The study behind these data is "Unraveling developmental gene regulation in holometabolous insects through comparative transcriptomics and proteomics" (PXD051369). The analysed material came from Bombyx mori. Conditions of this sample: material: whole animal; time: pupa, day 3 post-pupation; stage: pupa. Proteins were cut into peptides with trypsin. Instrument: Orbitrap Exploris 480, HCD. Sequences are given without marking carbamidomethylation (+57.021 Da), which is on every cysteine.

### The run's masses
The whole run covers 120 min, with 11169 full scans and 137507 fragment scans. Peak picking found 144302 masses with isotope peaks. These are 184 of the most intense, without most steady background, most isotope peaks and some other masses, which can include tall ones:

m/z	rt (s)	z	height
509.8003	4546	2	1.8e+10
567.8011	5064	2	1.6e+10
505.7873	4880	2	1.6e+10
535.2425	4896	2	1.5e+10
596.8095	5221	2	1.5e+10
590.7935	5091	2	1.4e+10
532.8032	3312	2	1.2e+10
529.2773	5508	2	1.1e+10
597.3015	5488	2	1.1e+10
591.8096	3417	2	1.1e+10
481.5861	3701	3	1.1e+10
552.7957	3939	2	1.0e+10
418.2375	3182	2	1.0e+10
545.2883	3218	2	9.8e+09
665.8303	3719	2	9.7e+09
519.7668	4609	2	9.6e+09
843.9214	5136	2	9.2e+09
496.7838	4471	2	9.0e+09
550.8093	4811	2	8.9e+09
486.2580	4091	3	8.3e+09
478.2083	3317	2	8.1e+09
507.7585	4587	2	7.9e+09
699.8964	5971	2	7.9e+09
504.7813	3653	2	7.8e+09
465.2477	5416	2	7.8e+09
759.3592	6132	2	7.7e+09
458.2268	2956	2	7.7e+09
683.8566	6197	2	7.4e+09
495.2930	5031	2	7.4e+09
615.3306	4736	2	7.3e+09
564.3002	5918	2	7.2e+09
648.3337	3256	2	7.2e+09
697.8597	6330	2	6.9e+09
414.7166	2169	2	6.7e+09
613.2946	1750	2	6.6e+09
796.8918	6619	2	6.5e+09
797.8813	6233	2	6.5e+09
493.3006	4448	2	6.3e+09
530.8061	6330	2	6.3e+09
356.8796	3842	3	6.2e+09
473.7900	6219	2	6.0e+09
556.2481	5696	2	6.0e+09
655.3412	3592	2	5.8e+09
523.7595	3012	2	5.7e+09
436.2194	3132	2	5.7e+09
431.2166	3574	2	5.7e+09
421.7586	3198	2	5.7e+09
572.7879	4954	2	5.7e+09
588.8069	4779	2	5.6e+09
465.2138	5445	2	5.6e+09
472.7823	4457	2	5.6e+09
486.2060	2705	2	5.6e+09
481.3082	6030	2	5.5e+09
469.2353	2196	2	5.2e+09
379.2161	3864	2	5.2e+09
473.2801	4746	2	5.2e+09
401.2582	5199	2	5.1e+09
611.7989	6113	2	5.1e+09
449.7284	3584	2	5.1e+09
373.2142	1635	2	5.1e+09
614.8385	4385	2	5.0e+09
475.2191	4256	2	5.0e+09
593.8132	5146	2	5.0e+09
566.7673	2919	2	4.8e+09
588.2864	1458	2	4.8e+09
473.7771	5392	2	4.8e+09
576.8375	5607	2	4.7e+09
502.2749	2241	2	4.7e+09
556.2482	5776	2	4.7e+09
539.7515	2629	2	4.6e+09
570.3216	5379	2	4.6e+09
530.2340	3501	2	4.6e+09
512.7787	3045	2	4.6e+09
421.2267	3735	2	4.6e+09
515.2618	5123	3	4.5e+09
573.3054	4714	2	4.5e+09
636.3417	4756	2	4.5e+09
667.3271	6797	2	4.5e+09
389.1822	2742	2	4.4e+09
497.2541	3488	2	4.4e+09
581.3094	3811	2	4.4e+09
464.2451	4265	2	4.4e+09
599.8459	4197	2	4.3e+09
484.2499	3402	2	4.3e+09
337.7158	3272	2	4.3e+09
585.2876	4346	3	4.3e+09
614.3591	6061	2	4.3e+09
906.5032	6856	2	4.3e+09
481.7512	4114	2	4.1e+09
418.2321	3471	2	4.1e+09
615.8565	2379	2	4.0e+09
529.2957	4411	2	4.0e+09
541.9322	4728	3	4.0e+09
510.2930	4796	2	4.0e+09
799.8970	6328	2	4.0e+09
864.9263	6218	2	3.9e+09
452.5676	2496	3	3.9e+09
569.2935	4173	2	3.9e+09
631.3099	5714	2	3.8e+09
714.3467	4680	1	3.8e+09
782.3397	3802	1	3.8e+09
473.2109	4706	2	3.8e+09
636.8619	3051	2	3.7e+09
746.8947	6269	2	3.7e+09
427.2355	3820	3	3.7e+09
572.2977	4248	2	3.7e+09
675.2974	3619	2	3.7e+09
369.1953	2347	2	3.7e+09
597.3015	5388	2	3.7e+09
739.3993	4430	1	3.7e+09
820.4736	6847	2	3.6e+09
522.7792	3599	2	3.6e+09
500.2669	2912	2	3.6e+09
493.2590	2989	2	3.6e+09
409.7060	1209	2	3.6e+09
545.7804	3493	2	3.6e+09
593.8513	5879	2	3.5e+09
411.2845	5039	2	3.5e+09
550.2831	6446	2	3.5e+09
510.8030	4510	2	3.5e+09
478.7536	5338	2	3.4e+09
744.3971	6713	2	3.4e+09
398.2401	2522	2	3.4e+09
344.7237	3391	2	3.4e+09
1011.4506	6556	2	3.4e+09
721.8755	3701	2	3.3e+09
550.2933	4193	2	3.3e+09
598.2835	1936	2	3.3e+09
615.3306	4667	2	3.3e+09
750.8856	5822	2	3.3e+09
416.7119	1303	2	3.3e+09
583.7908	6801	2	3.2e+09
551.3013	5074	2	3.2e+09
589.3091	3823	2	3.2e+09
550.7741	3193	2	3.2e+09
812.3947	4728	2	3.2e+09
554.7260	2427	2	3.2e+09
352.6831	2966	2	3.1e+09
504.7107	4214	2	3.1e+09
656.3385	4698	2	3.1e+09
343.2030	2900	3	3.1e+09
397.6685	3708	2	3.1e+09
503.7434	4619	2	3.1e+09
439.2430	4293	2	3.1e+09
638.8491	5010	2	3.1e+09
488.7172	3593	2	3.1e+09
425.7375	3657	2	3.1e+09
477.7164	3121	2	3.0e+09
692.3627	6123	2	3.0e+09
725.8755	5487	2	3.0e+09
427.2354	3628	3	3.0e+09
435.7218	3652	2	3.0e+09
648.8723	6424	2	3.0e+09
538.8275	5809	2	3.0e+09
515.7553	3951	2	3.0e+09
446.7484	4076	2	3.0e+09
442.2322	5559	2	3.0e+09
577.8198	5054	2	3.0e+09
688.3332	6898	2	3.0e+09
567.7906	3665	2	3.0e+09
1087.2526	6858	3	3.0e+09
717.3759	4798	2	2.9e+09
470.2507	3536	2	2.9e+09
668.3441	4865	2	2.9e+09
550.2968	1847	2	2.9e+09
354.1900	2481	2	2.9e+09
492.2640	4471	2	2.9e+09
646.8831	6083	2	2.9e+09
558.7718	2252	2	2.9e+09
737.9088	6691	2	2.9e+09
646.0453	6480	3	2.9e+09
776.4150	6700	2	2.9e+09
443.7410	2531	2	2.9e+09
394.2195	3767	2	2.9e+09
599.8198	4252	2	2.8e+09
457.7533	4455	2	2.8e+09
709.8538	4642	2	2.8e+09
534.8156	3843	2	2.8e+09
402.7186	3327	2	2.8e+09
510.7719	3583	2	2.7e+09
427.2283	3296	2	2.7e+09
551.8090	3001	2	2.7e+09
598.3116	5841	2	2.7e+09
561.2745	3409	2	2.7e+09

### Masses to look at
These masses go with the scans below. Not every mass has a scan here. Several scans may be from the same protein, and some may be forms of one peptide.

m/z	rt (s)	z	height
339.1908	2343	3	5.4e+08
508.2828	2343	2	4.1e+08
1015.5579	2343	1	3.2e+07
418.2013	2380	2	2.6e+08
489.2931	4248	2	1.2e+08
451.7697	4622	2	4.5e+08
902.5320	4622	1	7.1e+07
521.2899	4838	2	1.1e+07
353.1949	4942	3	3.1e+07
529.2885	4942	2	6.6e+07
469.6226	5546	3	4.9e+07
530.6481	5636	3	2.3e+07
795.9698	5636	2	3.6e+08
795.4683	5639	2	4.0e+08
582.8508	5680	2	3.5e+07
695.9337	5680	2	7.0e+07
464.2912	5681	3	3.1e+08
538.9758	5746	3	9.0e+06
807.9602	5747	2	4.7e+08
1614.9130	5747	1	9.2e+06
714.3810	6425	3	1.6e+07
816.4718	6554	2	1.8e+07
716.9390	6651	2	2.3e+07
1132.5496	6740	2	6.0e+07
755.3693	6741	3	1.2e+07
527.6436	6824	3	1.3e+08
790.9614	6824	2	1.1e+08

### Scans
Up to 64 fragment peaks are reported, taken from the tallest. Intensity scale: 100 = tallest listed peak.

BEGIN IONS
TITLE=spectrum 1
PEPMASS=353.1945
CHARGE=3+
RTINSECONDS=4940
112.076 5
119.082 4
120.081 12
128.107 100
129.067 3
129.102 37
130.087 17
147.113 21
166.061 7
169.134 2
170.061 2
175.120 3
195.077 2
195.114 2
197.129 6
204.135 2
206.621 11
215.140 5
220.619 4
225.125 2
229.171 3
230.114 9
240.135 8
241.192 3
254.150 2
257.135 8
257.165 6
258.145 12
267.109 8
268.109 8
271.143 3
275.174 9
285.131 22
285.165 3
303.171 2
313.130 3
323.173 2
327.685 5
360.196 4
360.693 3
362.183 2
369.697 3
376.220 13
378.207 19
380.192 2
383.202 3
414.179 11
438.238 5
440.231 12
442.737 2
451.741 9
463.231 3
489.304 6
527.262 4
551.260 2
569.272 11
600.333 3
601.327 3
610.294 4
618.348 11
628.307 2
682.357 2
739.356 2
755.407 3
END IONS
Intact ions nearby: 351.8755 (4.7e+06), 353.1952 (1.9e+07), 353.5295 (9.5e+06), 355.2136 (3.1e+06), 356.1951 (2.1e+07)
Peak labels: 147.113: y(1) +K, 275.174: y(2) +Q, 376.220: y(3) +T, 489.304: y(4) +L, 618.348: y(5) +E, 755.407: y(6) +H, 378.207: y(6)²⁺, 451.741: y(7)²⁺ +F, 303.171: b(2) +(+42.01)-IF, 440.231: b(3) +H, 220.619: b(3)²⁺, 569.272: b(4) +E, 682.357: b(5) +L, 129.102: y(1)-H2O, 130.087: y(1)-NH3, 258.145: y(2)-NH3, 600.333: y(5)-H2O, 601.327: y(5)-NH3, 369.697: y(6)-NH3²⁺, 442.737: y(7)-H2O²⁺, 551.260: b(4)-H2O, 383.202: b(6)-H2O²⁺, 128.107: a(1), 197.129: internal LT-H2O, 215.140: internal LT, 230.114: internal TQ, 267.109: internal HE, 362.183: internal HEL-H2O, 380.192: internal HEL, 414.179: internal FHE, 527.262: internal FHEL, 120.081: F immonium
Top hit: (+42.01)-IFHELTQK
Probability correct: 90%
From: C-1-tetrahydrofolate synthase, cytoplasmic (101743494, A0A8R1WIE0)

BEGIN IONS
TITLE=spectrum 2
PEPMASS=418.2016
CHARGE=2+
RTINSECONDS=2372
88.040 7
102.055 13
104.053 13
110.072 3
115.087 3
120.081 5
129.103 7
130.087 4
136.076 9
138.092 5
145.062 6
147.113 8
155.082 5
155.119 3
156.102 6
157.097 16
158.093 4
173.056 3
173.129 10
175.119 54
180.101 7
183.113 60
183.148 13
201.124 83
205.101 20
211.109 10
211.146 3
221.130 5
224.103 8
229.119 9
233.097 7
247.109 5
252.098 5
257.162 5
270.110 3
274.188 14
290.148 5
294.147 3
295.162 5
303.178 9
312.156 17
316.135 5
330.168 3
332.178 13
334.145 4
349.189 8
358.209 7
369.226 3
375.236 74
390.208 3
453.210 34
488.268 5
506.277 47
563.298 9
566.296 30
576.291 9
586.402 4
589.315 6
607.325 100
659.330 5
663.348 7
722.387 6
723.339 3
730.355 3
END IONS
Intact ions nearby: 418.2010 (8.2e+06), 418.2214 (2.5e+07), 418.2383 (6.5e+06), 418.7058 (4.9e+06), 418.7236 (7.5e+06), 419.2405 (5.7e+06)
Peak labels: 175.119: y(1) +R, 290.148: y(2) +D, 453.210: y(3) +Y, 566.296: y(4) +L, 663.348: y(5) +P, 332.178: y(5)²⁺, 173.056: b(2) +DG, 270.110: b(3) +P, 158.093: y(1)-NH3, 252.098: b(3)-H2O, 88.040: a(1), 145.062: a(2), 136.076: Y immonium
Top hit: DGPLYDR
Probability correct: 80%
From: C-1-tetrahydrofolate synthase, cytoplasmic (101743494, A0A8R1WIE0), if the peptide is right

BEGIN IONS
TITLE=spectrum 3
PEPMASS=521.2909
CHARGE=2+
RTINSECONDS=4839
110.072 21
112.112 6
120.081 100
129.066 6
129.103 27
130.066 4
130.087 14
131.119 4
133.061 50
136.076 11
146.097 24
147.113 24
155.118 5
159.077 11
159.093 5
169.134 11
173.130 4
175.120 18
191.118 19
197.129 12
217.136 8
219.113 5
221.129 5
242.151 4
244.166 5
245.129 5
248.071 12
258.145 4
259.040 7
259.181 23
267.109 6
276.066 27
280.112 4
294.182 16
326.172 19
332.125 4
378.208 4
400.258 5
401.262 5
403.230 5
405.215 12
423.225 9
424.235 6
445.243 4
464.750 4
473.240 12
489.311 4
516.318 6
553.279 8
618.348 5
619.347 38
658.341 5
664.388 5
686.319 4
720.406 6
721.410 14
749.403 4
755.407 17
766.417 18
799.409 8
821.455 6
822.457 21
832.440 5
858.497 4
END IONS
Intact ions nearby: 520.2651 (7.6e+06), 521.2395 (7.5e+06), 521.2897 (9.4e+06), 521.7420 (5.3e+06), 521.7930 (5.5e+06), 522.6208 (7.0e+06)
Against scan 1, the neutral mass is about 15.99 Da lighter. Shared peaks include that scan's y(1), y(5), y(6) and y(6)²⁺. Shifted by that mass: scan 1's b(3) to 424.235, b(4) to 553.279.
Peak labels: 147.113: y(1) +K, 618.348: y(5), 755.407: y(6) +H, 378.208: y(6)²⁺, 424.235: b(3) +(+26.02)-IFH, 553.279: b(4) +E, 129.103: y(1)-H2O, 130.087: y(1)-NH3, 258.145: y(2)-NH3, 749.403: b(6)-H2O, 112.112: a(1), 259.181: a(2), 110.072: H immonium, 120.081: F immonium
Top hit: (+26.02)-IFHELTQK
Probability correct: 60%
From: C-1-tetrahydrofolate synthase, cytoplasmic (101743494, A0A8R1WIE0), if the peptide is right

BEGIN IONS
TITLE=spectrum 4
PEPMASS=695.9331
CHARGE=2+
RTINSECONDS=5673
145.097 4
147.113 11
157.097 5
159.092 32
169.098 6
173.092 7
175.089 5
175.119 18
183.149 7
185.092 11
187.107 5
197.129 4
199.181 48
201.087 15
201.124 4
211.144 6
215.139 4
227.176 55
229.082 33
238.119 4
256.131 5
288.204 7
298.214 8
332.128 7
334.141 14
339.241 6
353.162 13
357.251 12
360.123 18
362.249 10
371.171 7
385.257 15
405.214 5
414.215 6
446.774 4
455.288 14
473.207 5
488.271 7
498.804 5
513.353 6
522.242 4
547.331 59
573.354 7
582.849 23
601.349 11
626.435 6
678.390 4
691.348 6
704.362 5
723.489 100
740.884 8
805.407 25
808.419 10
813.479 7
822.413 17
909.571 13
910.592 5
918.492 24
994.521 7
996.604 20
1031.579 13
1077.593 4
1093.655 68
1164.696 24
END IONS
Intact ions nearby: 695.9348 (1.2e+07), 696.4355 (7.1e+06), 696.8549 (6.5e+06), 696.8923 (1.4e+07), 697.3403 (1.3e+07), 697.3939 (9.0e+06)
Peak labels: 175.119: y(1) +R, 288.204: y(2) +L, 385.257: y(3) +P, 513.353: y(4) +K, 626.435: y(5) +L, 723.489: y(6) +P, 362.249: y(6)²⁺, 909.571: y(7) +W, 455.288: y(7)²⁺, 996.604: y(8) +S, 498.804: y(8)²⁺, 1093.655: y(9) +P, 547.331: y(9)²⁺, 1164.696: y(10) +A, 582.849: y(10)²⁺, 227.176: b(2) +LL, 298.214: b(3) +A, 446.774: y(7)-NH3²⁺, 199.181: a(2), 157.097: internal PS-CO, 169.098: internal AP, 183.149: internal PL-CO, 185.092: internal PS, 211.144: internal PL, 238.119: internal APS-H2O, 256.131: internal APS, 339.241: internal PLK, 353.162: internal PSW-H2O, 371.171: internal PSW, 159.092: W immonium
Top hit: LLAPSWPLKPLR
Probability correct: 99%
From: C-1-tetrahydrofolate synthase, cytoplasmic (101743494, A0A8R1WIE0)

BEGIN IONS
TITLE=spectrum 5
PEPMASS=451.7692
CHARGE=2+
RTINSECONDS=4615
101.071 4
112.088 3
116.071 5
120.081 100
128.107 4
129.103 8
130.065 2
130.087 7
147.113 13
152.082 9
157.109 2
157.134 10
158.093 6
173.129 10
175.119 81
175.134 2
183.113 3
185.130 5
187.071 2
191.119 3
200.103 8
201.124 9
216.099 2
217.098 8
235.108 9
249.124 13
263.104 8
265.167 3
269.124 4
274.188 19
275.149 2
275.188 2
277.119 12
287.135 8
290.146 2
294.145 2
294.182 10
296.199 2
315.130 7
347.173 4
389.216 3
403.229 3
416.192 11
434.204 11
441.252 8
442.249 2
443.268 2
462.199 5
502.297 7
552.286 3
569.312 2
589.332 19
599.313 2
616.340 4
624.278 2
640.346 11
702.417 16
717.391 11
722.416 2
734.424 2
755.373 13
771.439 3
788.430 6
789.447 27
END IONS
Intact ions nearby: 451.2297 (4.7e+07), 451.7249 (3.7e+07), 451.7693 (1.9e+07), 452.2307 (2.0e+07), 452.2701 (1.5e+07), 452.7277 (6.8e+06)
Peak labels: 175.119: y(1) +R, 290.146: y(2) +D, 403.229: y(3) +L, 502.297: y(4) +V, 589.332: y(5) +S, 702.417: y(6) +L, 789.447: y(7) +S, 201.124: b(2) +IS, 157.109: y(1)-H2O, 158.093: y(1)-NH3, 771.439: y(7)-H2O, 183.113: b(2)-H2O, 296.199: b(3)-H2O, 173.129: a(2), 112.088: R-NH3 immonium
Top hit: ISLSVLDR
Probability correct: 99%
From: C-1-tetrahydrofolate synthase, cytoplasmic (101743494, A0A8R1WIE0)
Probable second peptide in the scan: FDAQFFK, charge 2, m/z 451.72; its peaks: 147.113: y(1), 263.104: b(2), 294.182: y(2), 441.252: y(3), 462.199: b(4), 569.312: y(4), 640.346: y(5), 755.373: y(6)

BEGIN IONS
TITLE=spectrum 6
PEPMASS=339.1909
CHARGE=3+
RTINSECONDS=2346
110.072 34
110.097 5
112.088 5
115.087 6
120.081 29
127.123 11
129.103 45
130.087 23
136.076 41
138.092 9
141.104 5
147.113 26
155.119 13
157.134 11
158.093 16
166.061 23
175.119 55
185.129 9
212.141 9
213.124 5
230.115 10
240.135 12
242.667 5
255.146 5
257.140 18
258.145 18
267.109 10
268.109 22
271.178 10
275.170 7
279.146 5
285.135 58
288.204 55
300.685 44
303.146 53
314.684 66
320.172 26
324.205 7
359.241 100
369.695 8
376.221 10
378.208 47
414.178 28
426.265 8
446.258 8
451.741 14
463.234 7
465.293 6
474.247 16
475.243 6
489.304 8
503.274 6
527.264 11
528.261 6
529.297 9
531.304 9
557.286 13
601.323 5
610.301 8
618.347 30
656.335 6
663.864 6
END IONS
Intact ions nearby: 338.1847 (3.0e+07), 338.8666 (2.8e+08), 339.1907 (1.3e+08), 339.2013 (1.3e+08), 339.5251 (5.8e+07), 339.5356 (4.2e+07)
Compared with scan 1, this peptide measures about 42.01 Da lighter. Recurring here: that scan's y(1), y(2), y(3), y(4), y(5), y(6)²⁺ and y(7)²⁺. Moved by the same mass: scan 1's b(4) to 527.264.
Peak labels: 147.113: y(1) +K, 275.170: y(2) +Q, 376.221: y(3) +T, 489.304: y(4) +L, 618.347: y(5) +E, 378.208: y(6)²⁺ +H, 451.741: y(7)²⁺ +F, 527.264: b(4), 129.103: y(1)-H2O, 130.087: y(1)-NH3, 258.145: y(2)-NH3, 601.323: y(5)-NH3, 369.695: y(6)-NH3²⁺, 414.178: internal FHE, 110.072: H immonium, 120.081: F immonium
Top hit: IFHELTQK
Probability correct: 99%
From: C-1-tetrahydrofolate synthase, cytoplasmic (101743494, A0A8R1WIE0)

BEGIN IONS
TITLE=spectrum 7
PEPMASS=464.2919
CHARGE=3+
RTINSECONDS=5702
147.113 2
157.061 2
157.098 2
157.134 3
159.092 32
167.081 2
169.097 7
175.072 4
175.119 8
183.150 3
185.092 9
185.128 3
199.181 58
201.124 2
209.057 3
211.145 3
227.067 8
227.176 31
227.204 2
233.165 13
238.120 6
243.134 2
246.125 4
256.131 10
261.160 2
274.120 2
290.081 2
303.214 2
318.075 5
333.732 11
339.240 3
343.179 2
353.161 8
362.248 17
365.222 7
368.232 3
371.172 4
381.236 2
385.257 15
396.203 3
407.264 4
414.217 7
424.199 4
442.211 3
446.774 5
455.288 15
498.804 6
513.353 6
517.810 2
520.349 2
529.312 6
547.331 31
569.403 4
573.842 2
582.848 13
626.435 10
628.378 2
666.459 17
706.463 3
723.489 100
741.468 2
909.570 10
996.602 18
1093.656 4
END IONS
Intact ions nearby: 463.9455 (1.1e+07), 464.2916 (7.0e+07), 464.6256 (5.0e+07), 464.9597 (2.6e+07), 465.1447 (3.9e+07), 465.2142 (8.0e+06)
The same neutral mass as scan 4, at another charge and at about the same time. Shared peaks include scan 4's y(6)²⁺, y(7), y(7)²⁺, y(8), y(8)²⁺, y(9), y(9)²⁺ and y(10)²⁺.
Peak labels: 175.119: y(1) +R, 385.257: y(3) +PL, 513.353: y(4) +K, 626.435: y(5) +L, 723.489: y(6) +P, 362.248: y(6)²⁺, 909.570: y(7) +W, 455.288: y(7)²⁺, 996.602: y(8) +S, 498.804: y(8)²⁺, 1093.656: y(9) +P, 547.331: y(9)²⁺, 365.222: y(9)³⁺, 582.848: y(10)²⁺ +A, 227.176: b(2) +LL, 368.232: y(3)-NH3, 706.463: y(6)-NH3, 446.774: y(7)-NH3²⁺, 573.842: y(10)-H2O²⁺, 199.181: a(2), 157.098: internal PS-CO, 157.134: internal LA-CO, 167.081: internal PS-H2O, 169.097: internal AP, 183.150: internal PL-CO, 185.092: internal PS, 185.128: internal LA, 211.145: internal PL, 238.120: internal APS-H2O, 246.125: internal SW-CO, 256.131: internal APS, 274.120: internal SW, 339.240: internal PLK, 353.161: internal PSW-H2O, 371.172: internal PSW, 442.211: internal APSW, 159.092: W immonium
Top hit: LLAPSWPLKPLR
Probability correct: 99%
From: C-1-tetrahydrofolate synthase, cytoplasmic (101743494, A0A8R1WIE0)

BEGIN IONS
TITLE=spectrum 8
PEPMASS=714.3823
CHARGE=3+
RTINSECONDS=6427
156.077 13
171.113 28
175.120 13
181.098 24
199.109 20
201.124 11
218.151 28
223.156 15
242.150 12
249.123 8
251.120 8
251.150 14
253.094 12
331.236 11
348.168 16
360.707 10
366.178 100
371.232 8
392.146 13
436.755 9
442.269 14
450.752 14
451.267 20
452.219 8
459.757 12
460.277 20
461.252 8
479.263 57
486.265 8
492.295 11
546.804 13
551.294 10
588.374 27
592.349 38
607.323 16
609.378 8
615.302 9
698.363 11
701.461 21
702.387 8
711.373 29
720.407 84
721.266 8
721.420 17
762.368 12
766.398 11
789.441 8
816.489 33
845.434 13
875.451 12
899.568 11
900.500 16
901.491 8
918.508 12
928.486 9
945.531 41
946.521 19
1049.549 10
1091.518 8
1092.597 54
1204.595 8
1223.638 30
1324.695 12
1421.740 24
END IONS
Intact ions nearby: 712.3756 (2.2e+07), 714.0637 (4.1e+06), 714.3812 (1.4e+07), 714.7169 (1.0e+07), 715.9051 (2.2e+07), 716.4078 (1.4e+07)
Peak labels: 175.120: y(1) +R, 1049.549: y(9), 171.113: b(2) +VA, 1092.597: b(13), 1421.740: b(16) +PMT, 918.508: b(11)-H2O
Top hit: VASAVTPVPGGVGPMTVAMLMR
Probability correct: 60%
From: C-1-tetrahydrofolate synthase, cytoplasmic (101743494, A0A8R1WIE0), if the peptide is right

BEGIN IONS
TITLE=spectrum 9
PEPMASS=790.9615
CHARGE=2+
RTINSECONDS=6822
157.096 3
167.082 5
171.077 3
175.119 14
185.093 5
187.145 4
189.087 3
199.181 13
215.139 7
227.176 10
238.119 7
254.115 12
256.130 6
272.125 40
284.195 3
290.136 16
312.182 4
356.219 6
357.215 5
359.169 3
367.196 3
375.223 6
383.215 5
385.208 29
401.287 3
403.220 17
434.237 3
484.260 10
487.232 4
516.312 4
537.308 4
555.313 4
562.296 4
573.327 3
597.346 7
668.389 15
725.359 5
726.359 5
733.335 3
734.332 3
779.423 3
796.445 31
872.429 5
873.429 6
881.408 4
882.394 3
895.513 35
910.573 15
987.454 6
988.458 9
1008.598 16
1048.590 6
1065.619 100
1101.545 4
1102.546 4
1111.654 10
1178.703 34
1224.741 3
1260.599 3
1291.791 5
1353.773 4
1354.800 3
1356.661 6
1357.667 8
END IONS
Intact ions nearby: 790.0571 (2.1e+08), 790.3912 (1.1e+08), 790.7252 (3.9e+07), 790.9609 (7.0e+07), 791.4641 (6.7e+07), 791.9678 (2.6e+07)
Peak labels: 175.119: y(1) +R, 312.182: y(2) +H, 383.215: y(3) +A, 484.260: y(4) +T, 597.346: y(5) +L, 668.389: y(6) +A, 796.445: y(7) +Q, 895.513: y(8) +V, 1008.598: y(9) +L, 1065.619: y(10) +G, 1178.703: y(11) +I, 1291.791: y(12) +L, 189.087: b(2) +ST, 290.136: b(3) +T, 403.220: b(4) +L, 573.327: b(6) +IG, 779.423: y(7)-NH3, 1048.590: y(10)-NH3, 171.077: b(2)-H2O, 272.125: b(3)-H2O, 385.208: b(4)-H2O, 555.313: b(6)-H2O, 375.223: a(4), 187.145: internal TL-CO, 199.181: internal LI-CO, 215.139: internal TL, 227.176: internal LI, 284.195: internal LIG, 357.215: internal ALTA
Top hit: STTLIGLVQALTAHR
Probability correct: 99%
From: C-1-tetrahydrofolate synthase, cytoplasmic (101743494, A0A8R1WIE0)

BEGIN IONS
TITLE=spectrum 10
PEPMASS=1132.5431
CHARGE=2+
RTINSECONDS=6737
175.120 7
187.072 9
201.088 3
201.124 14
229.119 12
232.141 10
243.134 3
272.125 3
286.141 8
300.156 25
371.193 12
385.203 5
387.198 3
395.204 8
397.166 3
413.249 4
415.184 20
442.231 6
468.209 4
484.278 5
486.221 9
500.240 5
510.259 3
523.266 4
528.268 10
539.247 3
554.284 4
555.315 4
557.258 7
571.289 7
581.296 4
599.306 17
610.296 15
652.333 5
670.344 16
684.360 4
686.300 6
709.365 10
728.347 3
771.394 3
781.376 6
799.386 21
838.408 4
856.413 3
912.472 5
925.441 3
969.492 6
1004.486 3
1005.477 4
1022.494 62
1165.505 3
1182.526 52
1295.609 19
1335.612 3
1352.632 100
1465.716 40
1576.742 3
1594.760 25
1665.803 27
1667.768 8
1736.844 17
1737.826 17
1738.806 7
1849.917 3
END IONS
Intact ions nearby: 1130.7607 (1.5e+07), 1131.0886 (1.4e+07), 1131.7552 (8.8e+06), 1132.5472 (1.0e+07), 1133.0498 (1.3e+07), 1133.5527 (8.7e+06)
Peak labels: 175.120: y(1) +R, 232.141: y(2) +G, 395.204: y(3) +Y, 523.266: y(4) +Q, 610.296: y(5) +S, 709.365: y(6) +V, 838.408: y(7) +E, 925.441: y(8) +S, 1022.494: y(9) +P, 1182.526: y(10) +C, 1295.609: y(11) +L, 1352.632: y(12) +G, 1465.716: y(13) +I, 1594.760: y(14) +E, 1665.803: y(15) +A, 1736.844: y(16) +A, 1849.917: y(17) +L, 229.119: b(2) +DI, 286.141: b(3) +G, 415.184: b(4) +E, 528.268: b(5) +L, 599.306: b(6) +A, 670.344: b(7) +A, 799.386: b(8) +E, 912.472: b(9) +I, 969.492: b(10) +G, 1004.486: y(9)-H2O, 1165.505: y(10)-NH3, 1335.612: y(12)-NH3, 1576.742: y(14)-H2O, 510.259: b(5)-H2O, 581.296: b(6)-H2O, 652.333: b(7)-H2O, 781.376: b(8)-H2O, 201.124: a(2), 771.394: a(8), 187.072: internal GE, 201.088: internal AE, 243.134: internal EL, 272.125: internal AAE, 300.156: internal IGE, 371.193: internal GELA, 500.240: internal PSEVS
Top hit: DIGELAAEIGLCPSEVSQYGR
Probability correct: 99%
From: C-1-tetrahydrofolate synthase, cytoplasmic (101743494, A0A8R1WIE0)

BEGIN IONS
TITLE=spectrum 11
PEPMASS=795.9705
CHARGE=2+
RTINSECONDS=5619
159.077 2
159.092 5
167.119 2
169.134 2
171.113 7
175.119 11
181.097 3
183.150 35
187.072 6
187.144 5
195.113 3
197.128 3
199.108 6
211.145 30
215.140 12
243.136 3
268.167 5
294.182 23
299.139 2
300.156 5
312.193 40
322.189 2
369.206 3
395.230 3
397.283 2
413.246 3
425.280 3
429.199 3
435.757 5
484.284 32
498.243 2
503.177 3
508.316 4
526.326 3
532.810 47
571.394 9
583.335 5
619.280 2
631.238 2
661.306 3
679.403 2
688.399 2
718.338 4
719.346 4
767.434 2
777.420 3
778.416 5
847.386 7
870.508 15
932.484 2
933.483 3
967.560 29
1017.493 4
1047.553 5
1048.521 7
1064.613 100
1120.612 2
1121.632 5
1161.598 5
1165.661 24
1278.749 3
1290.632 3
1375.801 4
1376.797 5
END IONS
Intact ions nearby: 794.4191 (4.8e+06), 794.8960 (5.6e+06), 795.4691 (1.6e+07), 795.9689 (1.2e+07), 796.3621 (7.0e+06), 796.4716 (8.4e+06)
Peak labels: 175.119: y(1) +R, 571.394: y(5), 870.508: y(8) +PSD, 435.757: y(8)²⁺, 967.560: y(9) +P, 484.284: y(9)²⁺, 1064.613: y(10) +P, 532.810: y(10)²⁺, 1165.661: y(11) +T, 583.335: y(11)²⁺, 1278.749: y(12) +I, 1375.801: y(13) +P, 688.399: y(13)²⁺, 215.140: b(2) +LT, 312.193: b(3) +P, 425.280: b(4) +I, 526.326: b(5) +T, 679.403: y(13)-H2O²⁺, 197.128: b(2)-H2O, 294.182: b(3)-H2O, 508.316: b(5)-H2O, 187.144: a(2), 397.283: a(4), 167.119: internal PP-CO, 171.113: internal TP-CO, 181.097: internal TP-H2O, 183.150: internal PI-CO, 195.113: internal PP, 199.108: internal TP, 211.145: internal PI, 1376.797: y(13) M+1
Top hit: LTPITPPPSDIVIAR isolated at M+1
Probability correct: 99%
From: C-1-tetrahydrofolate synthase, cytoplasmic (101743494, A0A8R1WIE0)

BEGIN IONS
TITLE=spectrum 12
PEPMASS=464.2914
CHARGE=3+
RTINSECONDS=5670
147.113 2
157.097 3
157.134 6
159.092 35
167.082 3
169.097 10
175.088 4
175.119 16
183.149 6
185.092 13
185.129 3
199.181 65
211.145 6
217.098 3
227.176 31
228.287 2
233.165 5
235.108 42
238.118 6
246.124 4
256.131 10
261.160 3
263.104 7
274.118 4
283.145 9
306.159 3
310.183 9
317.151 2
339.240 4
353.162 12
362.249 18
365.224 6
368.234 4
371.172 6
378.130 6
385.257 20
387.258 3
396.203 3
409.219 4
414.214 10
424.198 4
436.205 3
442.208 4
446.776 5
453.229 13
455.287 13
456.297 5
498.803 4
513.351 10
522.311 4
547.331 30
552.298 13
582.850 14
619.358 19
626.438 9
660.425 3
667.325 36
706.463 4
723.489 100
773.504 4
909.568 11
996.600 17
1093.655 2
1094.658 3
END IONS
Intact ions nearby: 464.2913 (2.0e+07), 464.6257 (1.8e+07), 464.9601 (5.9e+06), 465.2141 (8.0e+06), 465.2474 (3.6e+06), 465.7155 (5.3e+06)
Same neutral mass as scan 4, in a different charge state and at about the same time. Recurring here: scan 4's y(6)²⁺, y(7), y(7)²⁺, y(8), y(8)²⁺, y(9), y(9)²⁺ and y(10)²⁺.
Peak labels: 175.119: y(1) +R, 385.257: y(3) +PL, 513.351: y(4) +K, 626.438: y(5) +L, 723.489: y(6) +P, 362.249: y(6)²⁺, 909.568: y(7) +W, 455.287: y(7)²⁺, 996.600: y(8) +S, 498.803: y(8)²⁺, 1093.655: y(9) +P, 547.331: y(9)²⁺, 365.224: y(9)³⁺, 582.850: y(10)²⁺ +A, 227.176: b(2) +LL, 368.234: y(3)-NH3, 706.463: y(6)-NH3, 446.776: y(7)-NH3²⁺, 199.181: a(2), 157.097: internal PS-CO, 157.134: internal LA-CO, 167.082: internal PS-H2O, 169.097: internal AP, 183.149: internal PL-CO, 185.092: internal PS, 185.129: internal LA, 211.145: internal PL, 238.118: internal APS-H2O, 246.124: internal SW-CO, 256.131: internal APS, 274.118: internal SW, 339.240: internal PLK, 353.162: internal PSW-H2O, 371.172: internal PSW, 442.208: internal APSW, 159.092: W immonium
Top hit: LLAPSWPLKPLR
Probability correct: 99%
From: C-1-tetrahydrofolate synthase, cytoplasmic (101743494, A0A8R1WIE0)
Probable second peptide in the scan: DFDVFMR, charge 2, m/z 465.21; its peaks: 263.104: b(2), 306.159: y(2), 378.130: b(3), 453.229: y(3), 552.298: y(4), 667.325: y(5)

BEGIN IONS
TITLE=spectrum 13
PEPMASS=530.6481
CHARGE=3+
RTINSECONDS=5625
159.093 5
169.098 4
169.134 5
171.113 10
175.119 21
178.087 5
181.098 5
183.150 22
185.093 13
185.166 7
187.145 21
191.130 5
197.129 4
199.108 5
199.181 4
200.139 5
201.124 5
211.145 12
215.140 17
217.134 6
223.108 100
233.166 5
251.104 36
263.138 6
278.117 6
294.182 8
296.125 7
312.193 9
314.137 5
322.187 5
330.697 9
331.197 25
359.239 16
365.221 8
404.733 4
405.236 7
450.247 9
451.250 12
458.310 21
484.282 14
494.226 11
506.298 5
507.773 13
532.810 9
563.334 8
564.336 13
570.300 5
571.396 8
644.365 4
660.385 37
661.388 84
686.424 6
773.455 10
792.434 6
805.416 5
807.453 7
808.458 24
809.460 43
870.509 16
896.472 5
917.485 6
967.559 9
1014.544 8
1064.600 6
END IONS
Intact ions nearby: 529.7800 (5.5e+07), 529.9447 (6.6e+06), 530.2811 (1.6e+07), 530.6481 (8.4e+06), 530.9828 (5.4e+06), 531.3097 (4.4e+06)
Peak labels: 175.119: y(1) +R, 359.239: y(3) +IA, 458.310: y(4) +V, 571.396: y(5) +I, 686.424: y(6) +D, 773.455: y(7) +S, 870.509: y(8) +P, 967.559: y(9) +P, 484.282: y(9)²⁺, 532.810: y(10)²⁺ +P, 215.140: b(2) +LT, 312.193: b(3) +P, 197.129: b(2)-H2O, 294.182: b(3)-H2O, 187.145: a(2), 494.226: internal PPPSD, 506.298: internal PITPP
Top hit: LTPITPPPSDIVIAR
Probability correct: 99%
From: C-1-tetrahydrofolate synthase, cytoplasmic (101743494, A0A8R1WIE0)
Probable second peptide in the scan: SYFPIQFR, charge 2, m/z 529.28; its peaks: 251.104: b(2), 322.187: y(2), 450.247: y(3), 563.334: y(4), 660.385: y(5), 807.453: y(6)

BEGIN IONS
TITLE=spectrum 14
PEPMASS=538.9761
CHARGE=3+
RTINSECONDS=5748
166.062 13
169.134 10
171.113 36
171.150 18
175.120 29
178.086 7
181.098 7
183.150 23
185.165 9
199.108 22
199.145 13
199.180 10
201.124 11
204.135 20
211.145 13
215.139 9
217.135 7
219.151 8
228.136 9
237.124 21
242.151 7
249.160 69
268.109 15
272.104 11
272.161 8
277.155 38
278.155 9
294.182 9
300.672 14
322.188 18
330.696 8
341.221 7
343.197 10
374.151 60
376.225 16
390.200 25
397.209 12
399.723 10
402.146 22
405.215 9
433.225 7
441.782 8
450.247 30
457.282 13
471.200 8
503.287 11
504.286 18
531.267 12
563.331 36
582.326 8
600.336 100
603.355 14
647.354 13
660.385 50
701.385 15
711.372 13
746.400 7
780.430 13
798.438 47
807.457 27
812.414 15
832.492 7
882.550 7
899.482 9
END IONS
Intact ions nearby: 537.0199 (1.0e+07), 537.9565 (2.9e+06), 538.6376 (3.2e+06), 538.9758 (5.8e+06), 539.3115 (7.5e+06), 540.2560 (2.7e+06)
Peak labels: 204.135: y(2) +GK, 390.200: y(4) +GE, 503.287: y(5) +L, 600.336: y(6) +P, 300.672: y(6)²⁺, 701.385: y(7) +T, 798.438: y(8) +P, 399.723: y(8)²⁺, 899.482: y(9) +T, 450.247: y(9)²⁺, 277.155: b(2) +YI, 376.225: b(3) +V, 603.355: b(6) +VAG, 582.326: y(6)-H2O, 780.430: y(8)-H2O, 457.282: b(4)-H2O, 249.160: a(2), 228.136: internal VAG, 242.151: internal AGI, 272.161: internal GIT, 341.221: internal VAGI, 343.197: internal AGIT, 397.209: internal TPTP
Top hit: YIVVAGITPTPLGEGK
Probability correct: 99%
From: C-1-tetrahydrofolate synthase, cytoplasmic (101743494, A0A8R1WIE0)

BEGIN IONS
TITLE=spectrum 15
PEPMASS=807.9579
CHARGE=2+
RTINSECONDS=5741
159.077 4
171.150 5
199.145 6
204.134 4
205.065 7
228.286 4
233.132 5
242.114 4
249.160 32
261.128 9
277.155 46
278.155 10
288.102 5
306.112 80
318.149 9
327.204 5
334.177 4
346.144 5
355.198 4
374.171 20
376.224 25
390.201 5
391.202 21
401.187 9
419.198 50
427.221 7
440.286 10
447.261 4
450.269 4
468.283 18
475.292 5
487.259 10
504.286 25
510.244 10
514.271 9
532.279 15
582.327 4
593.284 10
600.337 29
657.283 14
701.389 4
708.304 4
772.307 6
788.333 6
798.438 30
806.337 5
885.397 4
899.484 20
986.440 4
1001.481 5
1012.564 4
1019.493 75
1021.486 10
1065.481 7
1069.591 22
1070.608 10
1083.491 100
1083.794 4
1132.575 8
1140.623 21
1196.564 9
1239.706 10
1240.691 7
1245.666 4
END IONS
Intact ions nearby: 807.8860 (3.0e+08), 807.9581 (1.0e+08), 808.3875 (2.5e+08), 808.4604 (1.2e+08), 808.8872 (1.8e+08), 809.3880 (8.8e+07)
Same neutral mass as scan 14, in a different charge state and at about the same time. The peaks in common include that scan's b(2), b(3), y(2), y(4), y(6), y(7), y(8) and y(9).
Peak labels: 204.134: y(2) +GK, 390.201: y(4) +GE, 600.337: y(6) +PL, 701.389: y(7) +T, 798.438: y(8) +P, 899.484: y(9) +T, 1012.564: y(10) +I, 1069.591: y(11) +G, 1140.623: y(12) +A, 1239.706: y(13) +V, 277.155: b(2) +YI, 376.224: b(3) +V, 475.292: b(4) +V, 582.327: y(6)-H2O, 249.160: a(2), 327.204: internal VVAG
Top hit: YIVVAGITPTPLGEGK
Probability correct: 99%
From: C-1-tetrahydrofolate synthase, cytoplasmic (101743494, A0A8R1WIE0)
Probable second peptide in the scan: TGM(+15.99)LLPTLDM(+15.99)TMMK, charge 2, m/z 807.89; its peaks: 159.077: b(2), 278.155: y(2), 306.112: b(3), 419.198: b(4), 510.244: y(4), 532.279: b(5), 657.283: y(5), 772.307: y(6), 986.440: y(8), 1083.491: y(9)

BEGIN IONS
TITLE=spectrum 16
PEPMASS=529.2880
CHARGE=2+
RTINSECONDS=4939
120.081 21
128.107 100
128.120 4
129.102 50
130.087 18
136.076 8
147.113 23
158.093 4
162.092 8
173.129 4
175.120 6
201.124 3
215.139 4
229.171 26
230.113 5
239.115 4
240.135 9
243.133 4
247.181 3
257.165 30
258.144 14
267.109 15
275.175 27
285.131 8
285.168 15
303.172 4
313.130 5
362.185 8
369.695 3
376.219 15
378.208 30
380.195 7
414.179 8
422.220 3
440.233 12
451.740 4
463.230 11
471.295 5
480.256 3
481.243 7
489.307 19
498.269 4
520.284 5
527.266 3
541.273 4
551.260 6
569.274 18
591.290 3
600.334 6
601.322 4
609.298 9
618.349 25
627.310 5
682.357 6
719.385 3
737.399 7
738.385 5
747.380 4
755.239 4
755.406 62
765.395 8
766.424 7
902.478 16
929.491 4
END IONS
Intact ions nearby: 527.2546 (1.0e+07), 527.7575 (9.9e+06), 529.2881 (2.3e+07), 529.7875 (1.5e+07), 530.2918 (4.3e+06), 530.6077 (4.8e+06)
Same neutral mass as scan 1, at another charge and at about the same time. The peaks in common include scan 1's y(1), y(2), y(3), y(4), y(5), y(6), y(6)²⁺ and y(7)²⁺.
Peak labels: 147.113: y(1) +K, 275.175: y(2) +Q, 376.219: y(3) +T, 489.307: y(4) +L, 618.349: y(5) +E, 755.406: y(6) +H, 378.208: y(6)²⁺, 902.478: y(7) +F, 451.740: y(7)²⁺, 303.172: b(2) +(+42.01)-IF, 440.233: b(3) +H, 569.274: b(4) +E, 682.357: b(5) +L, 129.102: y(1)-H2O, 130.087: y(1)-NH3, 258.144: y(2)-NH3, 471.295: y(4)-H2O, 600.334: y(5)-H2O, 601.322: y(5)-NH3, 737.399: y(6)-H2O, 738.385: y(6)-NH3, 369.695: y(6)-NH3²⁺, 422.220: b(3)-H2O, 551.260: b(4)-H2O, 765.395: b(6)-H2O, 128.107: a(1), 520.284: parent-H2O²⁺, 215.139: internal LT, 230.113: internal TQ, 239.115: internal HE-CO, 243.133: internal EL, 267.109: internal HE, 362.185: internal HEL-H2O, 380.195: internal HEL, 414.179: internal FHE, 481.243: internal HELT, 527.266: internal FHEL, 120.081: F immonium
Top hit: (+42.01)-IFHELTQK
Probability correct: 90%
From: C-1-tetrahydrofolate synthase, cytoplasmic (101743494, A0A8R1WIE0)

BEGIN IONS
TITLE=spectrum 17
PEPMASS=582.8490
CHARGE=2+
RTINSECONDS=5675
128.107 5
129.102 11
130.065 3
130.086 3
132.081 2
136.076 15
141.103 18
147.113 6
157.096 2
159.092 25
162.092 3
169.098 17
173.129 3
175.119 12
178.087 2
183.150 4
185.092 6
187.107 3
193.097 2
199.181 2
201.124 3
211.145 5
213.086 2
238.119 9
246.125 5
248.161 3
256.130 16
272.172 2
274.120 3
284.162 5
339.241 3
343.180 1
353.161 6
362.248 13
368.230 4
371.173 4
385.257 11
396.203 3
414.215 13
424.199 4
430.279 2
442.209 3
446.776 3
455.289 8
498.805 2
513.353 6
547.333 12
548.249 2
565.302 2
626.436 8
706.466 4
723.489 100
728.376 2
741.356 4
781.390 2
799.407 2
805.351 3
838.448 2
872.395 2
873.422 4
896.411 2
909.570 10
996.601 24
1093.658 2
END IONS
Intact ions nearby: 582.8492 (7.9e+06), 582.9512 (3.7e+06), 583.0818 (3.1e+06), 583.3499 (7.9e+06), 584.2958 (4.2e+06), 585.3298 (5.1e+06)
Relative to scan 4, the neutral mass is about 226.17 Da lighter. The two peak together, so the shorter may have broken off the longer in the ion source. Recurring here: scan 4's y(6), y(6)²⁺, y(7), y(7)²⁺, y(8), y(8)²⁺, y(9) and y(9)²⁺.
Peak labels: 175.119: y(1) +R, 385.257: y(3) +PL, 513.353: y(4) +K, 626.436: y(5) +L, 723.489: y(6) +P, 362.248: y(6)²⁺, 909.570: y(7) +W, 455.289: y(7)²⁺, 996.601: y(8) +S, 498.805: y(8)²⁺, 1093.658: y(9) +P, 547.333: y(9)²⁺, 169.098: b(2) +AP, 256.130: b(3) +S, 442.209: b(4) +W, 368.230: y(3)-NH3, 706.466: y(6)-NH3, 446.776: y(7)-NH3²⁺, 238.119: b(3)-H2O, 424.199: b(4)-H2O, 141.103: a(2), 414.215: a(4), 157.096: internal PS-CO, 183.150: internal PL-CO, 185.092: internal PS, 211.145: internal PL, 246.125: internal SW-CO, 274.120: internal SW, 339.241: internal PLK, 353.161: internal PSW-H2O, 371.173: internal PSW, 159.092: W immonium
Top hit: APSWPLKPLR
Probability correct: 99%
From: C-1-tetrahydrofolate synthase, cytoplasmic (101743494, A0A8R1WIE0)

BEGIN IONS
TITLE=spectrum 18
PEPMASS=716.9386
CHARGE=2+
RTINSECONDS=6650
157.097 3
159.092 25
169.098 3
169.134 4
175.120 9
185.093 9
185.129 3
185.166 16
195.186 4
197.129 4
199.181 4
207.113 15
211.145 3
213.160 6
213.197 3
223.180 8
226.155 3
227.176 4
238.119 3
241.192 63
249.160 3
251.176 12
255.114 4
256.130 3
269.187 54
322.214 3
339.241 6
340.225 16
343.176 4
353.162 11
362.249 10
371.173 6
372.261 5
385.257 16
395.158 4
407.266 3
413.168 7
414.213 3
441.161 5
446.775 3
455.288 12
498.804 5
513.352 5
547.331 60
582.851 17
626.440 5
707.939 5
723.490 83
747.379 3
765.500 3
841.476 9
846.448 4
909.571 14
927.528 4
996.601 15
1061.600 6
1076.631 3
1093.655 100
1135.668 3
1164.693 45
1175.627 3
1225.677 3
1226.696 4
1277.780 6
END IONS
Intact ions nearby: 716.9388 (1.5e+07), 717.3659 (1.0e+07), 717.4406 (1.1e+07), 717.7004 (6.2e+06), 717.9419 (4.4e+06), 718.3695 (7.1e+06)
Relative to scan 7, this peptide measures about 42.01 Da heavier. The peaks in common include that scan's y(6)²⁺, y(7), y(7)²⁺, y(8), y(8)²⁺, y(9), y(9)²⁺ and y(10)²⁺. Shifted by that mass: scan 7's b(2) to 269.187.
Peak labels: 175.120: y(1) +R, 385.257: y(3) +PL, 513.352: y(4) +K, 626.440: y(5) +L, 723.490: y(6) +P, 362.249: y(6)²⁺, 909.571: y(7) +W, 455.288: y(7)²⁺, 996.601: y(8) +S, 498.804: y(8)²⁺, 1093.655: y(9) +P, 547.331: y(9)²⁺, 1164.693: y(10) +A, 582.851: y(10)²⁺, 1277.780: y(11) +L, 269.187: b(2) +(+42.01)-LL, 340.225: b(3) +A, 446.775: y(7)-NH3²⁺, 1076.631: y(9)-NH3, 251.176: b(2)-H2O, 322.214: b(3)-H2O, 241.192: a(2), 707.939: parent-H2O²⁺, 157.097: internal PS-CO, 169.098: internal AP, 185.093: internal PS, 185.129: internal LA, 211.145: internal PL, 226.155: internal KP, 238.119: internal APS-H2O, 256.130: internal APS, 339.241: internal PLK, 353.162: internal PSW-H2O, 371.173: internal PSW, 159.092: W immonium
Top hit: (+42.01)-LLAPSWPLKPLR
Probability correct: 75%
From: C-1-tetrahydrofolate synthase, cytoplasmic (101743494, A0A8R1WIE0), if the peptide is right

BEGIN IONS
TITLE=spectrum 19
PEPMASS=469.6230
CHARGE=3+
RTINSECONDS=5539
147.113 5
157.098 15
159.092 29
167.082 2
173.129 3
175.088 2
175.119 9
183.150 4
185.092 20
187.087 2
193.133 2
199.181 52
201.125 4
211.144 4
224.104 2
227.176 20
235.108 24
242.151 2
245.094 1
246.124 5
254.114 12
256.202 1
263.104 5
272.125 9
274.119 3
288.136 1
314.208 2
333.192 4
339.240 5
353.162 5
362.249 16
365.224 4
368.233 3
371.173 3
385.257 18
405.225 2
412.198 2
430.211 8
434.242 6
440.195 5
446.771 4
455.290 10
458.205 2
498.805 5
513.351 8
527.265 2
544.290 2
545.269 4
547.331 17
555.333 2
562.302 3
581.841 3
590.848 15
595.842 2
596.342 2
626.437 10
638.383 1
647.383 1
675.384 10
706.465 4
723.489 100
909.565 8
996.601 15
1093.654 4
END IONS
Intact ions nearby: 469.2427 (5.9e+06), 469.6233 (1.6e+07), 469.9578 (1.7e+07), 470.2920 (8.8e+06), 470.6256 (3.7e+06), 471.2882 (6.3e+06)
Peak labels: no assignments
Top hit: unassigned

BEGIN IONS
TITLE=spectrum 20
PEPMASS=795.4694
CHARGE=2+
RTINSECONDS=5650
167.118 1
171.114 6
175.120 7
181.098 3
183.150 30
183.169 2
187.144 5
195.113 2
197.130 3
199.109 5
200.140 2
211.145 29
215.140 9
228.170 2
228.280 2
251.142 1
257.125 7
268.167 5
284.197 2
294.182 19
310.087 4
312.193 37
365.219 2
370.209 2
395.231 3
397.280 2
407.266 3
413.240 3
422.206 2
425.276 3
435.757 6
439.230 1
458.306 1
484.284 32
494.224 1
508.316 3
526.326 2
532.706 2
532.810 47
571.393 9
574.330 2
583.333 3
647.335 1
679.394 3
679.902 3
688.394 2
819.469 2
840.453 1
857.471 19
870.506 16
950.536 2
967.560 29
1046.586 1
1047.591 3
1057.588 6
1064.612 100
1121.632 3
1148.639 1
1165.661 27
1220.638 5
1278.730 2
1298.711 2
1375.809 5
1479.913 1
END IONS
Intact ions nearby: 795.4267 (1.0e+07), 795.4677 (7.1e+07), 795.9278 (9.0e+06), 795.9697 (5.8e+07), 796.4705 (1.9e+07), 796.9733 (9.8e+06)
The same neutral mass as scan 13, at another charge and at about the same time. Recurring here: that scan's b(3), y(1), y(4), y(5), y(8), y(9), y(9)²⁺ and y(10)²⁺.
Peak labels: 175.120: y(1) +R, 458.306: y(4) +VIA, 571.393: y(5) +I, 870.506: y(8) +PSD, 435.757: y(8)²⁺, 967.560: y(9) +P, 484.284: y(9)²⁺, 1064.612: y(10) +P, 532.810: y(10)²⁺, 1165.661: y(11) +T, 583.333: y(11)²⁺, 1375.809: y(13) +PI, 215.140: b(2) +LT, 312.193: b(3) +P, 425.276: b(4) +I, 526.326: b(5) +T, 950.536: y(9)-NH3, 1047.591: y(10)-NH3, 1148.639: y(11)-NH3, 574.330: y(11)-H2O²⁺, 679.394: y(13)-H2O²⁺, 197.130: b(2)-H2O, 294.182: b(3)-H2O, 407.266: b(4)-H2O, 508.316: b(5)-H2O, 187.144: a(2), 284.197: a(3), 397.280: a(4), 167.118: internal PP-CO, 171.114: internal TP-CO, 181.098: internal TP-H2O, 183.150: internal PI-CO, 195.113: internal PP, 199.109: internal TP, 211.145: internal PI, 413.240: internal TPIT, 494.224: internal PPPSD, 679.902: y(13)-H2O²⁺ M+1
Top hit: LTPITPPPSDIVIAR
Probability correct: 99%
From: C-1-tetrahydrofolate synthase, cytoplasmic (101743494, A0A8R1WIE0)
Probable second peptide in the scan: GAQIYSIPIGGMVQR, charge 2, m/z 795.43; its peaks: 257.125: b(3), 370.209: b(4), 647.335: y(6), 857.471: y(8), 1057.588: y(10)

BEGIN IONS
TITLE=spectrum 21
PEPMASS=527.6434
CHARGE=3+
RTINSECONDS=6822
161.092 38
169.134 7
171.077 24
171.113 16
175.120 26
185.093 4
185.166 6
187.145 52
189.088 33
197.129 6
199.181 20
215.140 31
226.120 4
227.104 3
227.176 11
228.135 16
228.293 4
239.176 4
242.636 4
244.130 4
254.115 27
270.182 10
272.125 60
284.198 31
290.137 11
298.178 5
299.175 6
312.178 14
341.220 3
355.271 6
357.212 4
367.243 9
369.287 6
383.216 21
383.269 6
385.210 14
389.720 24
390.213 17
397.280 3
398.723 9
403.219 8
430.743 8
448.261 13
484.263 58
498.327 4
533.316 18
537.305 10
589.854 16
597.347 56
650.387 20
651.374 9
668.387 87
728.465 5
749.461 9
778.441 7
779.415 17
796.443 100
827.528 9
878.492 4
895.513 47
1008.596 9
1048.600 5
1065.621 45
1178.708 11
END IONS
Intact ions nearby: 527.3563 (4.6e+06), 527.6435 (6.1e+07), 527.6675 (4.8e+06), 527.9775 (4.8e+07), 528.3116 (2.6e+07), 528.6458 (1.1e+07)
Same neutral mass as scan 9, at another charge and at about the same time. Shared peaks include scan 9's y(4), y(5), y(6), y(7), y(8), y(9), y(10) and y(11).
Peak labels: 175.120: y(1) +R, 312.178: y(2) +H, 383.216: y(3) +A, 484.263: y(4) +T, 242.636: y(4)²⁺, 597.347: y(5) +L, 299.175: y(5)²⁺, 668.387: y(6) +A, 796.443: y(7) +Q, 398.723: y(7)²⁺, 895.513: y(8) +V, 448.261: y(8)²⁺, 1008.596: y(9) +L, 1065.621: y(10) +G, 533.316: y(10)²⁺, 1178.708: y(11) +I, 589.854: y(11)²⁺, 189.088: b(2) +ST, 290.137: b(3) +T, 403.219: b(4) +L, 778.441: y(7)-H2O, 779.415: y(7)-NH3, 389.720: y(7)-H2O²⁺, 390.213: y(7)-NH3²⁺, 878.492: y(8)-NH3, 1048.600: y(10)-NH3, 171.077: b(2)-H2O, 272.125: b(3)-H2O, 385.210: b(4)-H2O, 161.092: a(2), 171.113: internal IG, 187.145: internal TL-CO, 197.129: internal TL-H2O, 199.181: internal LI-CO, 215.140: internal TL, 227.176: internal LI, 228.135: internal VQ, 270.182: internal GLV, 284.198: internal LIG, 341.220: internal LVQ, 357.212: internal ALTA, 383.269: internal IGLV, 397.280: internal LIGL
Top hit: STTLIGLVQALTAHR
Probability correct: 99%
From: C-1-tetrahydrofolate synthase, cytoplasmic (101743494, A0A8R1WIE0)

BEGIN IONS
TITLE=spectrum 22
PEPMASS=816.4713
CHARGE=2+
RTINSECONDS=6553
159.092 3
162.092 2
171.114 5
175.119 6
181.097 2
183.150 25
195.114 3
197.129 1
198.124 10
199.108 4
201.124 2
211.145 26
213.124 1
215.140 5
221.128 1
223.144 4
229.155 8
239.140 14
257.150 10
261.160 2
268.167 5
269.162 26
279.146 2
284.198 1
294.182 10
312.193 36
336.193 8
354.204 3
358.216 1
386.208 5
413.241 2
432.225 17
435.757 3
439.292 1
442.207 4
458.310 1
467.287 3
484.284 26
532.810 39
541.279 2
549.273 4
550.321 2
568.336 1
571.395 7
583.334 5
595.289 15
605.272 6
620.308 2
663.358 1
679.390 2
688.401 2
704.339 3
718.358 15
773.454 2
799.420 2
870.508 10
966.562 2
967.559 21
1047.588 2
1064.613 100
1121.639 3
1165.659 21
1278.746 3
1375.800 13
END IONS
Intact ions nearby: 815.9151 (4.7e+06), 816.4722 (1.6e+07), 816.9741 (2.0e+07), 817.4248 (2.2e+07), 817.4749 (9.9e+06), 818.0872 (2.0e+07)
Compared with scan 20, this peptide measures about 42.00 Da heavier. Shared peaks include that scan's y(8)²⁺, y(9), y(9)²⁺, y(10), y(10)²⁺, y(11), y(11)²⁺ and y(13). Moved by the same mass: that scan's b(2) to 257.150, b(3) to 354.204, b(4) to 467.287, b(5) to 568.336.
Peak labels: 175.119: y(1) +R, 458.310: y(4) +VIA, 571.395: y(5) +I, 773.454: y(7) +SD, 870.508: y(8) +P, 435.757: y(8)²⁺, 967.559: y(9) +P, 484.284: y(9)²⁺, 1064.613: y(10) +P, 532.810: y(10)²⁺, 1165.659: y(11) +T, 583.334: y(11)²⁺, 1278.746: y(12) +I, 1375.800: y(13) +P, 688.401: y(13)²⁺, 257.150: b(2) +(+42.01)-LT, 354.204: b(3) +P, 467.287: b(4) +I, 568.336: b(5) +T, 1047.588: y(10)-NH3, 239.140: b(2)-H2O, 336.193: b(3)-H2O, 550.321: b(5)-H2O, 229.155: a(2), 439.292: a(4), 171.114: internal TP-CO, 181.097: internal TP-H2O, 183.150: internal PI-CO, 195.114: internal PP, 197.129: internal IT-H2O, 199.108: internal TP, 211.145: internal PI, 215.140: internal IT, 284.198: internal VIA, 294.182: internal TPI-H2O, 312.193: internal TPI, 413.241: internal TPIT
Top hit: (+42.01)-LTPITPPPSDIVIAR
Probability correct: 80%
From: C-1-tetrahydrofolate synthase, cytoplasmic (101743494, A0A8R1WIE0), if the peptide is right

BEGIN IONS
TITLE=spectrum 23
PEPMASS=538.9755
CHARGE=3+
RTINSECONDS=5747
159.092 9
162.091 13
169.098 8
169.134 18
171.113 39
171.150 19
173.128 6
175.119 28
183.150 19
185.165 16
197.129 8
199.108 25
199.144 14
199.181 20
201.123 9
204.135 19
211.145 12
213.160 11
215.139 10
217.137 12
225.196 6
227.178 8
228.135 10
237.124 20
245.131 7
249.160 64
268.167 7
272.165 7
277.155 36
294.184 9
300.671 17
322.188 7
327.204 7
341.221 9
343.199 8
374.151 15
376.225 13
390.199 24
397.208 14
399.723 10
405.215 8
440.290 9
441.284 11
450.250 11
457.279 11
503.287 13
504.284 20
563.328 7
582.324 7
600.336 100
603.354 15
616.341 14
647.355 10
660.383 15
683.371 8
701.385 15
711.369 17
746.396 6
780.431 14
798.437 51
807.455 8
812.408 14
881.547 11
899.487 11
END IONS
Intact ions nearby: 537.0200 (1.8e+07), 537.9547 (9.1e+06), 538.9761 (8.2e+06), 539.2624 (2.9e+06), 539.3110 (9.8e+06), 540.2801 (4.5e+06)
The same precursor as scan 14 and at about the same time. Recurring here: that scan's y(5), y(6), y(6)²⁺, y(7), y(8), y(8)²⁺, y(9) and y(9)²⁺.
Peak labels: 204.135: y(2) +GK, 390.199: y(4) +GE, 503.287: y(5) +L, 600.336: y(6) +P, 300.671: y(6)²⁺, 701.385: y(7) +T, 798.437: y(8) +P, 399.723: y(8)²⁺, 899.487: y(9) +T, 450.250: y(9)²⁺, 277.155: b(2) +YI, 376.225: b(3) +V, 603.354: b(6) +VAG, 582.324: y(6)-H2O, 683.371: y(7)-H2O, 780.431: y(8)-H2O, 457.279: b(4)-H2O, 249.160: a(2), 171.113: internal VA, 171.150: internal VV-CO, 183.150: internal PL-CO, 185.165: internal IV-CO, 197.129: internal IT-H2O, 199.108: internal TP, 199.144: internal VV, 211.145: internal PL, 213.160: internal IV, 215.139: internal IT, 228.135: internal VAG, 268.167: internal PLG, 327.204: internal VVAG, 341.221: internal VAGI, 343.199: internal AGIT, 397.208: internal TPTP
Top hit: YIVVAGITPTPLGEGK
Probability correct: 99%
From: C-1-tetrahydrofolate synthase, cytoplasmic (101743494, A0A8R1WIE0)

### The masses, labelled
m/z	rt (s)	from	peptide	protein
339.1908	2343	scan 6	IFHELTQK	C-1-tetrahydrofolate synthase, cytoplasmic (A0A8R1WIE0)
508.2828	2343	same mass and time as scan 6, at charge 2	IFHELTQK	C-1-tetrahydrofolate synthase, cytoplasmic (A0A8R1WIE0)
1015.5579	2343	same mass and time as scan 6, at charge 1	IFHELTQK	C-1-tetrahydrofolate synthase, cytoplasmic (A0A8R1WIE0)
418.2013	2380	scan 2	DGPLYDR (uncertain)	C-1-tetrahydrofolate synthase, cytoplasmic (A0A8R1WIE0), if the peptide is right
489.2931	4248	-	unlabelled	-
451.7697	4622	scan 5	ISLSVLDR	C-1-tetrahydrofolate synthase, cytoplasmic (A0A8R1WIE0)
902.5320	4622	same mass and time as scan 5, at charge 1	ISLSVLDR	C-1-tetrahydrofolate synthase, cytoplasmic (A0A8R1WIE0)
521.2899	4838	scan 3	(+26.02)-IFHELTQK (uncertain)	C-1-tetrahydrofolate synthase, cytoplasmic (A0A8R1WIE0), if the peptide is right
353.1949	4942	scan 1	(+42.01)-IFHELTQK	C-1-tetrahydrofolate synthase, cytoplasmic (A0A8R1WIE0)
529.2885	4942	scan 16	(+42.01)-IFHELTQK	C-1-tetrahydrofolate synthase, cytoplasmic (A0A8R1WIE0)
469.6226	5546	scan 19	unlabelled	-
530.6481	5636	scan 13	LTPITPPPSDIVIAR	C-1-tetrahydrofolate synthase, cytoplasmic (A0A8R1WIE0)
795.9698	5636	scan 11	LTPITPPPSDIVIAR isolated at M+1	C-1-tetrahydrofolate synthase, cytoplasmic (A0A8R1WIE0)
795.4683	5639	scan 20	LTPITPPPSDIVIAR	C-1-tetrahydrofolate synthase, cytoplasmic (A0A8R1WIE0)
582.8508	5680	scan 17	APSWPLKPLR	C-1-tetrahydrofolate synthase, cytoplasmic (A0A8R1WIE0)
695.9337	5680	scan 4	LLAPSWPLKPLR	C-1-tetrahydrofolate synthase, cytoplasmic (A0A8R1WIE0)
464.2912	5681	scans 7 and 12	LLAPSWPLKPLR	C-1-tetrahydrofolate synthase, cytoplasmic (A0A8R1WIE0)
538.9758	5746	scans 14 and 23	YIVVAGITPTPLGEGK	C-1-tetrahydrofolate synthase, cytoplasmic (A0A8R1WIE0)
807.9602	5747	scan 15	YIVVAGITPTPLGEGK	C-1-tetrahydrofolate synthase, cytoplasmic (A0A8R1WIE0)
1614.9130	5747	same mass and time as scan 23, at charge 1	YIVVAGITPTPLGEGK	C-1-tetrahydrofolate synthase, cytoplasmic (A0A8R1WIE0)
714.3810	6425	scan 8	VASAVTPVPGGVGPMTVAMLMR (uncertain)	C-1-tetrahydrofolate synthase, cytoplasmic (A0A8R1WIE0), if the peptide is right
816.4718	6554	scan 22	(+42.01)-LTPITPPPSDIVIAR (uncertain)	C-1-tetrahydrofolate synthase, cytoplasmic (A0A8R1WIE0), if the peptide is right
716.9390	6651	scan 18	(+42.01)-LLAPSWPLKPLR (uncertain)	C-1-tetrahydrofolate synthase, cytoplasmic (A0A8R1WIE0), if the peptide is right
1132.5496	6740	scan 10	DIGELAAEIGLCPSEVSQYGR	C-1-tetrahydrofolate synthase, cytoplasmic (A0A8R1WIE0)
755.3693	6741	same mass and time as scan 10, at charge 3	DIGELAAEIGLCPSEVSQYGR	C-1-tetrahydrofolate synthase, cytoplasmic (A0A8R1WIE0)
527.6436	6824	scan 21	STTLIGLVQALTAHR	C-1-tetrahydrofolate synthase, cytoplasmic (A0A8R1WIE0)
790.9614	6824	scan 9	STTLIGLVQALTAHR	C-1-tetrahydrofolate synthase, cytoplasmic (A0A8R1WIE0)

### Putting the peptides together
- Scans 1, 4, 5, 6, 7, 9, 10, 11, 12, 13, 14, 15, 16, 17, 20, 21 and 23: 8 peptides of C-1-tetrahydrofolate synthase, cytoplasmic (101743494, A0A8R1WIE0). These scans cover residues 296-322, 328-348, 353-360, 369-399 and 462-469 of its 933 residues. Scans 2, 3, 8, 18 and 22 may belong here too.